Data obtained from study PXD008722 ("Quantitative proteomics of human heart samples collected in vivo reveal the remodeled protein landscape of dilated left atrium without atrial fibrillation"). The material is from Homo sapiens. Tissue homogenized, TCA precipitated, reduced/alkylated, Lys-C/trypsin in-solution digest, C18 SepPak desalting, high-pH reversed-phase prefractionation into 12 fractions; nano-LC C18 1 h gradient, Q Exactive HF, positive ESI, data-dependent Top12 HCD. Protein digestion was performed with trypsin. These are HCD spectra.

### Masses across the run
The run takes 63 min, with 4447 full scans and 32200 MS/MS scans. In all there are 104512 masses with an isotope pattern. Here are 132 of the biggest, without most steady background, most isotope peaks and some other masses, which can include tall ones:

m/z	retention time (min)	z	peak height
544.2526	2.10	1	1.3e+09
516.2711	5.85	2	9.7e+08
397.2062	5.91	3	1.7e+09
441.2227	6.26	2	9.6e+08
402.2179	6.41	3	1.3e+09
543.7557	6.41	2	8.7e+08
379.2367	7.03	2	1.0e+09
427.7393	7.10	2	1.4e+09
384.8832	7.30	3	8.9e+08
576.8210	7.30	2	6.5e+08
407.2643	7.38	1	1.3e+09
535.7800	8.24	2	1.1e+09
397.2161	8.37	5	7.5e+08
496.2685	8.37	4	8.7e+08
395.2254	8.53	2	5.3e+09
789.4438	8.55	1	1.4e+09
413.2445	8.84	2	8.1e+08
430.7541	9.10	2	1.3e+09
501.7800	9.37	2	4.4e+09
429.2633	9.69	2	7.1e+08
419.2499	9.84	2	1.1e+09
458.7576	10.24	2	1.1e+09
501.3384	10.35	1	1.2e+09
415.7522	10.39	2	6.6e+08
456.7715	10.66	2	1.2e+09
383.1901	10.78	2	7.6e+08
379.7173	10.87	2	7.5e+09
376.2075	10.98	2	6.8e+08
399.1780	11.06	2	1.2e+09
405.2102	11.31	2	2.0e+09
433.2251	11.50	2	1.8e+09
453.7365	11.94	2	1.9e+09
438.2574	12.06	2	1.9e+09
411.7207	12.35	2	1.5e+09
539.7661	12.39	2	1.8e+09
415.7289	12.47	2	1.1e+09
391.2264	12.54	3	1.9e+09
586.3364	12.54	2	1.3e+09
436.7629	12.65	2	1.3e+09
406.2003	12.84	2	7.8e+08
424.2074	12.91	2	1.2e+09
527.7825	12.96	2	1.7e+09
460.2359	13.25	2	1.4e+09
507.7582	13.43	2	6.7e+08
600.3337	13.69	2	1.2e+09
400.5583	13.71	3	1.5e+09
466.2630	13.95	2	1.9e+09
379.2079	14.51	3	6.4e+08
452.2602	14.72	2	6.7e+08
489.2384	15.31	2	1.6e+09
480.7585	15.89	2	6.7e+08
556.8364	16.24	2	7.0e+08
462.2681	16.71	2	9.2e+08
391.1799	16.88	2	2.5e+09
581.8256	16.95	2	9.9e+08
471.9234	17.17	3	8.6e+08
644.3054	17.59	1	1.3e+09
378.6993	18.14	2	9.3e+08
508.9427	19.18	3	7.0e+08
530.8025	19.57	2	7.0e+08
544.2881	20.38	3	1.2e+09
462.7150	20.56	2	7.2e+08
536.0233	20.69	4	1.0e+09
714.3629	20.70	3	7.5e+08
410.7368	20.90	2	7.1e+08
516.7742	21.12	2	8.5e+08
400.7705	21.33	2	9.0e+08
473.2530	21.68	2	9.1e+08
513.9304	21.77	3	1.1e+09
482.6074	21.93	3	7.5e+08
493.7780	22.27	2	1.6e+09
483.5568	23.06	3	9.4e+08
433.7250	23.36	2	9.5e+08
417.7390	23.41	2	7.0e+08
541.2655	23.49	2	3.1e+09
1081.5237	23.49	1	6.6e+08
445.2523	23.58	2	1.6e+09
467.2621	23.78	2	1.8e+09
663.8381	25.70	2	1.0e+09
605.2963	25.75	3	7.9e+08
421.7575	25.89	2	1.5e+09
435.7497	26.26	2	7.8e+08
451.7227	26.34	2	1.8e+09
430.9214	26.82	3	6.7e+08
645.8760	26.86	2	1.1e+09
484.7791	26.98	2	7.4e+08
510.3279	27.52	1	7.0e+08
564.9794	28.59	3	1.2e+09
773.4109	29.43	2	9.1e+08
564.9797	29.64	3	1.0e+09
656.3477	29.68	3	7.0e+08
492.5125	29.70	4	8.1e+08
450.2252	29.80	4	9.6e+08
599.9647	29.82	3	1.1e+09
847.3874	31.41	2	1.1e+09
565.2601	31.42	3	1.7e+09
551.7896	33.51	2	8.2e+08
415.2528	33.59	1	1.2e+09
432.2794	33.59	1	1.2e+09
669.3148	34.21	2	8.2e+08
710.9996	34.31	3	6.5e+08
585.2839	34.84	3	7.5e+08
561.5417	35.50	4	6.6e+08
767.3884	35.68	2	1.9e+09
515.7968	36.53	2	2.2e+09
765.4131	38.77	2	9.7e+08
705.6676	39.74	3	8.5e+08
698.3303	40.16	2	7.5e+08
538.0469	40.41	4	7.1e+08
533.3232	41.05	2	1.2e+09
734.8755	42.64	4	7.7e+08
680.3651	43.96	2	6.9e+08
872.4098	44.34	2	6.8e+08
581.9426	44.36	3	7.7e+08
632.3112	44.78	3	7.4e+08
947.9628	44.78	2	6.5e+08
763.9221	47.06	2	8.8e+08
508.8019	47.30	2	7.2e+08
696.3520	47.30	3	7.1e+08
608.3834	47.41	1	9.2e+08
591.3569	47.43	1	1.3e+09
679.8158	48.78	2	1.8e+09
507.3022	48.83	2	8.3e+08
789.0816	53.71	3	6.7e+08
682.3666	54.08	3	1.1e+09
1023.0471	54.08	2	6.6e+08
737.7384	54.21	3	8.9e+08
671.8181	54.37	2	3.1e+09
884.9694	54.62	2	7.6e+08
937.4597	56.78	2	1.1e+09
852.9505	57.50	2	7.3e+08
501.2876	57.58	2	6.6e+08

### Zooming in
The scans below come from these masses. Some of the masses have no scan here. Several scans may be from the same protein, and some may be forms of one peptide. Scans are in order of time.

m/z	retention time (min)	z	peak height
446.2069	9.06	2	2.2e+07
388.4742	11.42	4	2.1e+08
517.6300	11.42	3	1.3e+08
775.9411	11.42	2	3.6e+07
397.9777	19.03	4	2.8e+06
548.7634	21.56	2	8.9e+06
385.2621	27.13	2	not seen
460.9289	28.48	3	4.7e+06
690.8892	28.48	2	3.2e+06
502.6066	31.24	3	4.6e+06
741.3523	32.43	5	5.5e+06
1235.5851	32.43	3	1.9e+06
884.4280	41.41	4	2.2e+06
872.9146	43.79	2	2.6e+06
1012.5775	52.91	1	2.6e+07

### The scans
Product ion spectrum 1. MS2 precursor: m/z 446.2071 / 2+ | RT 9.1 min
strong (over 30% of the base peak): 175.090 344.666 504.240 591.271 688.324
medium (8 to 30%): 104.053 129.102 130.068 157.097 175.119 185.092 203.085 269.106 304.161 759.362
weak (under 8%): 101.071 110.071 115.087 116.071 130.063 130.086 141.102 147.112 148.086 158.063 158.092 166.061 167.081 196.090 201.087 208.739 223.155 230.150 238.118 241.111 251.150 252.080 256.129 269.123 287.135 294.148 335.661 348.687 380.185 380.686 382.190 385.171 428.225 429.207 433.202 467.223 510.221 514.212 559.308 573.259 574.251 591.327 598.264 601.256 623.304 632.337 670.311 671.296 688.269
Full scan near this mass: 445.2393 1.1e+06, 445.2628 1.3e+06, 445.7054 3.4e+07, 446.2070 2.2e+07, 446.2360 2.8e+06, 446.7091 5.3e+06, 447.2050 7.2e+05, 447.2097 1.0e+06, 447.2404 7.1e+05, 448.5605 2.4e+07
Rank 1: MAPSAEER via the M+1 peak
ID confidence: 0.90
Source protein: Acyl-coenzyme A thioesterase 9, mitochondrial (ACOT9, Q9Y305)
Peak identities: 175.119 -> y1 +R, 304.161 -> y2 +E, 433.202 -> y3 +E, 504.240 -> y4 +A, 591.271 -> y5 +S, 688.324 -> y6 +P, 344.666 -> y6++, 759.362 -> y7 +A, 380.185 -> y7++, 203.085 -> b2 +MA, 158.092 -> y1-NH3, 287.135 -> y2-NH3, 573.259 -> y5-H2O, 574.251 -> y5-NH3, 670.311 -> y6-H2O, 671.296 -> y6-NH3, 335.661 -> y6-H2O++, 175.090 -> a2, 157.097 -> internal PS-CO, 167.081 -> internal PS-H2O, 185.092 -> internal PS, 201.087 -> internal AE, 238.118 -> internal APS-H2O, 256.129 -> internal APS, 385.171 -> internal PSAE, 514.212 -> internal PSAEE, 104.053 -> immonium M, 380.686 -> y7++ iso1

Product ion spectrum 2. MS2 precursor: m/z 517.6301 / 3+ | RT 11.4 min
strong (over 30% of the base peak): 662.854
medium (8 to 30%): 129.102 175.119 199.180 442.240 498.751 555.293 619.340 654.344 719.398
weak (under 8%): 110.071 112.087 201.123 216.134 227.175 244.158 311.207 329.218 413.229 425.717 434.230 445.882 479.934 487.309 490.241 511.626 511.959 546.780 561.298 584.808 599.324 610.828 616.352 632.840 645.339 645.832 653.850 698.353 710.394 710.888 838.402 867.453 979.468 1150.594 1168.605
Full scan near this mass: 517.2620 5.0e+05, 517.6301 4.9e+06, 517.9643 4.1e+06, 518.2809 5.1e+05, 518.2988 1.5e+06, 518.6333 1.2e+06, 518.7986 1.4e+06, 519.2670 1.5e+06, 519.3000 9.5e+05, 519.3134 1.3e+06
Rank 1: IISKIENHEGVRR
ID confidence: 0.99
Source protein: Pyruvate kinase PKM (PKM, P14618)
Peak identities: 175.119 -> y1 +R, 487.309 -> y4 +GVR, 244.158 -> y4++, 616.352 -> y5 +E, 867.453 -> y7 +NH, 434.230 -> y7++, 498.751 -> y8++ +E, 555.293 -> y9++ +I, 619.340 -> y10++ +K, 413.229 -> y10+++, 662.854 -> y11++ +S, 442.240 -> y11+++, 719.398 -> y12++ +I, 479.934 -> y12+++, 227.175 -> b2 +II, 561.298 -> b10++, 610.828 -> b11++ +V, 599.324 -> y5-NH3, 425.717 -> y7-NH3++, 979.468 -> y8-NH3, 490.241 -> y8-NH3++, 546.780 -> y9-NH3++, 653.850 -> y11-H2O++, 654.344 -> y11-NH3++, 710.394 -> y12-H2O++, 710.888 -> y12-NH3++, 199.180 -> a2, 511.626 -> parent-H2O+++, 511.959 -> parent-NH3+++, 201.123 -> internal IS, 216.134 -> internal SK, 311.207 -> internal ISK-H2O, 329.218 -> internal ISK, 110.071 -> immonium H, 112.087 -> immonium R-NH3

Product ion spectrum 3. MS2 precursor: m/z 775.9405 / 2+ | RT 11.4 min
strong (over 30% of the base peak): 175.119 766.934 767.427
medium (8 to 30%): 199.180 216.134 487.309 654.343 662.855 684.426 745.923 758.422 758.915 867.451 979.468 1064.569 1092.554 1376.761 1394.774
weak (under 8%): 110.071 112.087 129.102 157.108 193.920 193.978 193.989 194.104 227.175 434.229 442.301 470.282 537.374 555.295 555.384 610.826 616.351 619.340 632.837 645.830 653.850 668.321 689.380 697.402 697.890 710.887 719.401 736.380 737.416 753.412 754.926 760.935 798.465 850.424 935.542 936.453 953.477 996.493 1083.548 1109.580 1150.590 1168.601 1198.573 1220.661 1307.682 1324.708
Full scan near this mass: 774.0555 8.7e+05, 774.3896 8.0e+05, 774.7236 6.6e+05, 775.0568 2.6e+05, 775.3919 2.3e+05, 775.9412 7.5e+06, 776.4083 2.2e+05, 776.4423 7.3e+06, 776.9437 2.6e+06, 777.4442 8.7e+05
The same neutral mass as scan 2, at another charge and at about the same time. Recurring here: scan 2's y4, y5, y7, y7++, y9++, y10++, y11++ and y12++.
Rank 1: IISKIENHEGVRR
ID confidence: 0.99
Source protein: Pyruvate kinase PKM (PKM, P14618)
Peak identities: 175.119 -> y1 +R, 487.309 -> y4 +GVR, 616.351 -> y5 +E, 753.412 -> y6 +H, 867.451 -> y7 +N, 434.229 -> y7++, 996.493 -> y8 +E, 1109.580 -> y9 +I, 555.295 -> y9++, 619.340 -> y10++ +K, 1324.708 -> y11 +S, 662.855 -> y11++, 719.401 -> y12++ +I, 227.175 -> b2 +II, 442.301 -> b4 +SK, 555.384 -> b5 +I, 684.426 -> b6 +E, 798.465 -> b7 +N, 1064.569 -> b9 +HE, 1220.661 -> b11 +GV, 610.826 -> b11++, 1376.761 -> b12 +R, 157.108 -> y1-H2O, 470.282 -> y4-NH3, 736.380 -> y6-NH3, 850.424 -> y7-NH3, 979.468 -> y8-NH3, 1092.554 -> y9-NH3, 1307.682 -> y11-NH3, 653.850 -> y11-H2O++, 654.343 -> y11-NH3++, 710.887 -> y12-NH3++, 537.374 -> b5-H2O, 199.180 -> a2, 766.934 -> parent-H2O++, 767.427 -> parent-NH3++, 216.134 -> internal SK, 110.071 -> immonium H, 112.087 -> immonium R-NH3

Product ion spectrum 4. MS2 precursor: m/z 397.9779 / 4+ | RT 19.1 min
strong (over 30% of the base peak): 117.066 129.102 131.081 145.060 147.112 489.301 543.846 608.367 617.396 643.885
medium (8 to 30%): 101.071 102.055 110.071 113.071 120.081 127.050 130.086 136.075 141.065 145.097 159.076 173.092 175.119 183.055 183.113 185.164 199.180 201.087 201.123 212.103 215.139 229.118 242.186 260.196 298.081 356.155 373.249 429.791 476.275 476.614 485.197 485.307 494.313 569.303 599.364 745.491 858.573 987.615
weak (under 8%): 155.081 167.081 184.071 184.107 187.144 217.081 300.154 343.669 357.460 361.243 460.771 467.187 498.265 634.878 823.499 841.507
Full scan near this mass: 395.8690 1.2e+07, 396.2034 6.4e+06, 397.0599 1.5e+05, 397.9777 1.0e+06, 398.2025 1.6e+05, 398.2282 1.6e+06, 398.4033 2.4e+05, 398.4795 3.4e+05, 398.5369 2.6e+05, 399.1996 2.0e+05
Rank 1: GSGTAEVELKKGATLK
ID confidence: 0.99
Source protein: Pyruvate kinase PKM (PKM, P14618)
Peak identities: 147.112 -> y1 +K, 260.196 -> y2 +L, 361.243 -> y3 +T, 489.301 -> y5 +GA, 617.396 -> y6 +K, 745.491 -> y7 +K, 373.249 -> y7++, 858.573 -> y8 +L, 429.791 -> y8++, 987.615 -> y9 +E, 494.313 -> y9++, 543.846 -> y10++ +V, 608.367 -> y11++ +E, 643.885 -> y12++ +A, 145.060 -> b2 +GS, 129.102 -> y1-H2O, 130.086 -> y1-NH3, 242.186 -> y2-H2O, 485.307 -> y9-H2O++, 599.364 -> y11-H2O++, 634.878 -> y12-H2O++, 127.050 -> b2-H2O, 184.071 -> b3-H2O, 356.155 -> b5-H2O, 485.197 -> b6-H2O, 117.066 -> a2, 131.081 -> internal GT-CO, 141.065 -> internal GT-H2O, 145.097 -> internal TA-CO, 155.081 -> internal TA-H2O, 159.076 -> internal GT, 173.092 -> internal TA, 187.144 -> internal TL-CO, 201.087 -> internal AE, 201.123 -> internal EV-CO, 215.139 -> internal TL, 229.118 -> internal EV, 300.154 -> internal AEV, 102.055 -> immonium E

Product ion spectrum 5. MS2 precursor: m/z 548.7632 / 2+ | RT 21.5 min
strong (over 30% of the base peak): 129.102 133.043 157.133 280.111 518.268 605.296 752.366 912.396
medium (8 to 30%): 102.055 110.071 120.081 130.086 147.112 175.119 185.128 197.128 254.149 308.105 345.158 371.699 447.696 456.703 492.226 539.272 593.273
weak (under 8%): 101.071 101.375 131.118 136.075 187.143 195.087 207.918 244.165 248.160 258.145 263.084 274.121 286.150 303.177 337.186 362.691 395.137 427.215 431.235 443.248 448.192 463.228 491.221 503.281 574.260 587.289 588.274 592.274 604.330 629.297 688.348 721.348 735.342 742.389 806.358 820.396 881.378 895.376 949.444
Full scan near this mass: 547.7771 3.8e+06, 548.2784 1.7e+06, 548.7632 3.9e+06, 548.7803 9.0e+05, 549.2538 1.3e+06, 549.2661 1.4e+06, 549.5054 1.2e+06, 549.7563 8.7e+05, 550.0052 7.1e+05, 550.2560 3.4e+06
Rank 1: ALC(cam)FSSQQR
ID confidence: 0.99
Source protein: Islet cell autoantigen 1 (ICA1, Q05084)
Peak identities: 175.119 -> y1 +R, 303.177 -> y2 +Q, 431.235 -> y3 +Q, 518.268 -> y4 +S, 605.296 -> y5 +S, 752.366 -> y6 +F, 912.396 -> y7 +C(cam), 456.703 -> y7++, 185.128 -> b2 +AL, 345.158 -> b3 +C(cam), 492.226 -> b4 +F, 286.150 -> y2-NH3, 587.289 -> y5-H2O, 588.274 -> y5-NH3, 735.342 -> y6-NH3, 895.376 -> y7-NH3, 447.696 -> y7-H2O++, 448.192 -> y7-NH3++, 157.133 -> a2, 274.121 -> internal LC(cam), 280.111 -> internal C(cam)F-CO, 308.105 -> internal C(cam)F, 395.137 -> internal C(cam)FS, 101.071 -> immonium Q, 120.081 -> immonium F, 133.043 -> immonium C(cam)

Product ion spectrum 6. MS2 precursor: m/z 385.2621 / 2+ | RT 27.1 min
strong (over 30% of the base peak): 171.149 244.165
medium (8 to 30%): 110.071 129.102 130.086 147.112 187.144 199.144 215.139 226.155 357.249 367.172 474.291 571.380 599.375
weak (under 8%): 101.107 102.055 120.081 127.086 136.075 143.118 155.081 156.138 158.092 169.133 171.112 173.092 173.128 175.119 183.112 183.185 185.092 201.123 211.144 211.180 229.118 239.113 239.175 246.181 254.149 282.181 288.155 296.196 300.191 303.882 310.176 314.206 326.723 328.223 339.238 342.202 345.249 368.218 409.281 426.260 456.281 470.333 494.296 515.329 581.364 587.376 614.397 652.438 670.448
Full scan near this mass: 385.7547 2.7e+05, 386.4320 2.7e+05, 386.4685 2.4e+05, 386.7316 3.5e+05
Rank 1: VVTIIPK
ID confidence: 0.99
Source protein: Armadillo repeat-containing protein 10 (ARMC10, Q8N2F6)
Peak identities: 147.112 -> y1 +K, 244.165 -> y2 +P, 357.249 -> y3 +I, 470.333 -> y4 +I, 571.380 -> y5 +T, 670.448 -> y6 +V, 199.144 -> b2 +VV, 300.191 -> b3 +T, 129.102 -> y1-H2O, 130.086 -> y1-NH3, 226.155 -> y2-H2O, 339.238 -> y3-H2O, 652.438 -> y6-H2O, 326.723 -> y6-H2O++, 282.181 -> b3-H2O, 171.149 -> a2, 173.128 -> internal VT-CO, 183.112 -> internal VT-H2O, 187.144 -> internal TI-CO, 201.123 -> internal VT, 211.144 -> internal IP, 215.139 -> internal TI, 296.196 -> internal VTI-H2O, 314.206 -> internal VTI, 328.223 -> internal TII, 101.107 -> immonium K

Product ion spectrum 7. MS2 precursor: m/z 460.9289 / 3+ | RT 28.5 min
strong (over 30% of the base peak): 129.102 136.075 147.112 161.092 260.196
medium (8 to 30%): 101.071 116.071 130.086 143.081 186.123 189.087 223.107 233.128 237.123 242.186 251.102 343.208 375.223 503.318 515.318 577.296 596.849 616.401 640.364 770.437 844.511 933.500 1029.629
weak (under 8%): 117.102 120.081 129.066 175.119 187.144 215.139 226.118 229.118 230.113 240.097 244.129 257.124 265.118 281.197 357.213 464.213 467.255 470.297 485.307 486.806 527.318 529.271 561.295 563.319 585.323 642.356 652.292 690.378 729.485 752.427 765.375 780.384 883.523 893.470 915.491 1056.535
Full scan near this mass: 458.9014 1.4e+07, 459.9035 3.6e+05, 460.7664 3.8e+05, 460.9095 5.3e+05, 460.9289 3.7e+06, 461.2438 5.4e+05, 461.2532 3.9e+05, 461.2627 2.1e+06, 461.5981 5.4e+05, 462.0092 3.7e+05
Rank 1: TSYGKDLIKDLK
ID confidence: 0.99
Source protein: Annexin A7 (ANXA7, P20073)
Peak identities: 147.112 -> y1 +K, 260.196 -> y2 +L, 375.223 -> y3 +D, 503.318 -> y4 +K, 616.401 -> y5 +I, 729.485 -> y6 +L, 844.511 -> y7 +D, 486.806 -> y8++ +K, 1029.629 -> y9 +G, 515.318 -> y9++, 596.849 -> y10++ +Y, 640.364 -> y11++ +S, 189.087 -> b2 +TS, 652.292 -> b6, 765.375 -> b7 +L, 561.295 -> b10++ +IKD, 129.102 -> y1-H2O, 130.086 -> y1-NH3, 242.186 -> y2-H2O, 357.213 -> y3-H2O, 485.307 -> y4-H2O, 161.092 -> a2, 186.123 -> internal GK, 223.107 -> internal SY-CO, 229.118 -> internal DL, 244.129 -> internal KD, 251.102 -> internal SY, 464.213 -> internal YGKD, 470.297 -> internal KDLI, 136.075 -> immonium Y

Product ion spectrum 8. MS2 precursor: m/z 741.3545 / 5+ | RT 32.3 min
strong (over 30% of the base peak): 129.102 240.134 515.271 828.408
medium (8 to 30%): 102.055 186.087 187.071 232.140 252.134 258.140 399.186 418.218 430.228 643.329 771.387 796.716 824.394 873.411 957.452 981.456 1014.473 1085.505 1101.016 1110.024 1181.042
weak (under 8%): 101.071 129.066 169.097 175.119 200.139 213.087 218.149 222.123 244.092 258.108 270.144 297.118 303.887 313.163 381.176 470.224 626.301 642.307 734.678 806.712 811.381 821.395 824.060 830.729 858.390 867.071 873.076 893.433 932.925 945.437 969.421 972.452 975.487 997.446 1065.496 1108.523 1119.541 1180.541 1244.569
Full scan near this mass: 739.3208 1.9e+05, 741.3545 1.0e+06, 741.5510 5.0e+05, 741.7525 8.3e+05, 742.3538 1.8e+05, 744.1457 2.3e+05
Rank 1: EKPTDTEGLEGSPEKHEPSAVPATEAGEGQQPWGR via the M+1 peak
ID confidence: 0.90
Source protein: Protein phosphatase 1 regulatory subunit 12B (PPP1R12B, O60237)
Peak identities: 175.119 -> y1 +R, 232.140 -> y2 +G, 418.218 -> y3 +W, 515.271 -> y4 +P, 258.140 -> y4++, 643.329 -> y5 +Q, 771.387 -> y6 +Q, 828.408 -> y7 +G, 957.452 -> y8 +E, 1014.473 -> y9 +G, 1085.505 -> y10 +A, 858.390 -> b8, 1244.569 -> b12, 932.925 -> b17++, 981.456 -> b18++ +P, 1110.024 -> b21++ +SAV, 873.076 -> b25+++, 626.301 -> y5-NH3, 811.381 -> y7-NH3, 470.224 -> y8-H2O++, 997.446 -> y9-NH3, 240.134 -> b2-H2O, 169.097 -> b3-H2O++, 972.452 -> b18-H2O++, 1101.016 -> b21-H2O++, 102.055 -> a1, 129.066 -> internal AG, 186.087 -> internal GQ, 187.071 -> internal EG, 244.092 -> internal GEG, 252.134 -> internal PAT-H2O, 258.108 -> internal EAG, 270.144 -> internal PAT, 399.186 -> internal PATE, 101.071 -> immonium Q, 873.411 -> b25+++ iso1

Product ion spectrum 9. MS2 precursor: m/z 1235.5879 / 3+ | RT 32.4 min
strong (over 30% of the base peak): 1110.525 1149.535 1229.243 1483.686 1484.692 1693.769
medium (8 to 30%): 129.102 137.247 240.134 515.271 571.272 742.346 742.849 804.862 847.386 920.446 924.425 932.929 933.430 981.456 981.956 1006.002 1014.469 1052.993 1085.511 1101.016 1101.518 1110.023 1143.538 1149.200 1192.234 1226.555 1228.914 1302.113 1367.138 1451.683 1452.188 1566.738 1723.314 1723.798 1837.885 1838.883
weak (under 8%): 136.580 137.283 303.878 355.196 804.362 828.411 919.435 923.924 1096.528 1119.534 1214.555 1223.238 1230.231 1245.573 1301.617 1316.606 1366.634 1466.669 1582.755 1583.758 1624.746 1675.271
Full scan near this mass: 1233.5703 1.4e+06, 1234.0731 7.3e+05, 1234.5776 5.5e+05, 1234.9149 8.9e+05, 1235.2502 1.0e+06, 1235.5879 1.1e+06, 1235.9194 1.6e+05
Rank 1: EKPTDTEGLEGSPEKHEPSAVPATEAGEGQQPWGR via the M+3 peak
ID confidence: 0.90
Source protein: Protein phosphatase 1 regulatory subunit 12B (PPP1R12B, O60237)
Peak identities: 515.271 -> y4, 828.411 -> y7 +GQQ, 1014.469 -> y9 +GE, 1085.511 -> y10 +A, 1214.555 -> y11 +E, 1483.686 -> y14 +PAT, 742.346 -> y14++, 1582.755 -> y15 +V, 1837.885 -> y18 +PSA, 919.435 -> y18++, 1301.617 -> y25++, 355.196 -> b3 +EKP, 571.272 -> b5 +TD, 932.929 -> b17++, 981.456 -> b18++ +P, 1110.023 -> b21++ +SAV, 1466.669 -> y14-NH3, 1723.798 -> y17-NH3, 240.134 -> b2-H2O, 1226.555 -> b12-H2O, 923.924 -> b17-H2O++, 924.425 -> b17-NH3++, 1101.016 -> b21-H2O++, 1101.518 -> b21-NH3++, 1149.535 -> b22-H2O++, 1228.914 -> parent-NH3+++, 742.849 -> y14++ iso1, 933.430 -> b17++ iso1, 981.956 -> b18++ iso1, 1110.525 -> b21++ iso1, 1229.243 -> parent-NH3+++ iso1, 1302.113 -> y25++ iso1, 1484.692 -> y14 iso1, 1583.758 -> y15 iso1, 1838.883 -> y18 iso1

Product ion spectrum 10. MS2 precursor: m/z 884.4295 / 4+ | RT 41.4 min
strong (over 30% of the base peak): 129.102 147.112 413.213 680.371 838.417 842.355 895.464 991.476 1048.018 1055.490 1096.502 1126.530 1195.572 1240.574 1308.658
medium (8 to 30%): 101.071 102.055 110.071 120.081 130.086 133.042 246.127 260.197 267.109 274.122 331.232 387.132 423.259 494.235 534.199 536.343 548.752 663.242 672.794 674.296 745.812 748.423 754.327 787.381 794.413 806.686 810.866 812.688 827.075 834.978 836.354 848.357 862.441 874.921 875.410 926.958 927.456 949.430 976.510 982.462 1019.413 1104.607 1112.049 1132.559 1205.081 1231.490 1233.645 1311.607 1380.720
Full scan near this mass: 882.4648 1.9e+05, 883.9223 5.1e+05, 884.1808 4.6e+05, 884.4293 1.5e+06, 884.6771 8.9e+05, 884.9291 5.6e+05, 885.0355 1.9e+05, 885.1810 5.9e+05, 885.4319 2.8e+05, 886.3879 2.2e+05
Rank 1: VQEHPASAEFVLKGETEELQANAC(cam)TNPAVHEK via the M+1 peak
ID confidence: 0.99
Source protein: Ubiquinone biosynthesis O-methyltransferase, mitochondrial (COQ3, Q9NZJ6)
Peak identities: 147.112 -> y1 +K, 413.213 -> y3 +HE, 680.371 -> y6 +PAV, 794.413 -> y7 +N, 895.464 -> y8 +T, 1055.490 -> y9 +C(cam), 1126.530 -> y10 +A, 1240.574 -> y11 +N, 1311.607 -> y12 +A, 494.235 -> b4, 949.430 -> b9, 1096.502 -> b10 +F, 548.752 -> b10++, 1195.572 -> b11 +V, 1308.658 -> b12 +L, 862.441 -> b16++, 926.958 -> b17++ +E, 991.476 -> b18++ +E, 1048.018 -> b19++ +L, 1112.049 -> b20++ +Q, 827.075 -> b23+++ +ANA, 129.102 -> y1-H2O, 130.086 -> y1-NH3, 982.462 -> b18-H2O++, 267.109 -> internal EH, 101.071 -> immonium Q, 102.055 -> immonium E, 110.071 -> immonium H, 120.081 -> immonium F, 133.042 -> immonium C(cam), 927.456 -> b17++ iso1

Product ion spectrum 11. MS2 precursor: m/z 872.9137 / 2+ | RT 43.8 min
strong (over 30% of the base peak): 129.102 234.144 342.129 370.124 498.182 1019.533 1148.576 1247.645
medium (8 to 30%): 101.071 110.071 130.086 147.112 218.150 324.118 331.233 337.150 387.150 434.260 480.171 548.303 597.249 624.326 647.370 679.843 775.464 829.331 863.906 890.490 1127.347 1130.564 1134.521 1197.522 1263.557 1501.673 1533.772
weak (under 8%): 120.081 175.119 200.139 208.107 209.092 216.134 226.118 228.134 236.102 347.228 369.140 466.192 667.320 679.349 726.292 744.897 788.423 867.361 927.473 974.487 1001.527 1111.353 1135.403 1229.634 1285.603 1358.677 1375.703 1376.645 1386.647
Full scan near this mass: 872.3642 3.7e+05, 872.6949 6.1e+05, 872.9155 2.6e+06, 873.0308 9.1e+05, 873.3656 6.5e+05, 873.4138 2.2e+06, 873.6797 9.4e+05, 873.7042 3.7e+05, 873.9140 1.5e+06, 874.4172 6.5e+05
Rank 1: no peptide assigned

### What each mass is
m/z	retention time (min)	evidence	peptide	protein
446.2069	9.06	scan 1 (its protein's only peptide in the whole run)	MAPSAEER via the M+1 peak	ACOT9 (rests on one peptide)
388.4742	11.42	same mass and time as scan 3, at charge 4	IISKIENHEGVRR	PKM
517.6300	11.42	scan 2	IISKIENHEGVRR	PKM
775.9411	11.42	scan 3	IISKIENHEGVRR	PKM
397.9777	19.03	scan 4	GSGTAEVELKKGATLK	PKM
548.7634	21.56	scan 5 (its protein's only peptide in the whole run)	ALC(cam)FSSQQR	ICA1 (rests on one peptide)
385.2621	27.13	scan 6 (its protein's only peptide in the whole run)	VVTIIPK	ARMC10 (rests on one peptide)
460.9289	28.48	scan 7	TSYGKDLIKDLK	ANXA7
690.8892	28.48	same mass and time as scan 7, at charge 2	TSYGKDLIKDLK	ANXA7
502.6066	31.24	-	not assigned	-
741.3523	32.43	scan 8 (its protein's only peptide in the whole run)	EKPTDTEGLEGSPEKHEPSAVPATEAGEGQQPWGR via the M+1 peak	PPP1R12B (rests on one peptide)
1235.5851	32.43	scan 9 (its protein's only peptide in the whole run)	EKPTDTEGLEGSPEKHEPSAVPATEAGEGQQPWGR via the M+3 peak	PPP1R12B (rests on one peptide)
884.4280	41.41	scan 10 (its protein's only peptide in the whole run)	VQEHPASAEFVLKGETEELQANAC(cam)TNPAVHEK via the M+1 peak	COQ3 (rests on one peptide)
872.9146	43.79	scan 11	not assigned	-
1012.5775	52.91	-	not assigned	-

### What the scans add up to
- Scans 2, 3 and 4: 2 peptides of Pyruvate kinase PKM (PKM, P14618). These scans cover residues 126-141 and 267-279 of its 531 residues.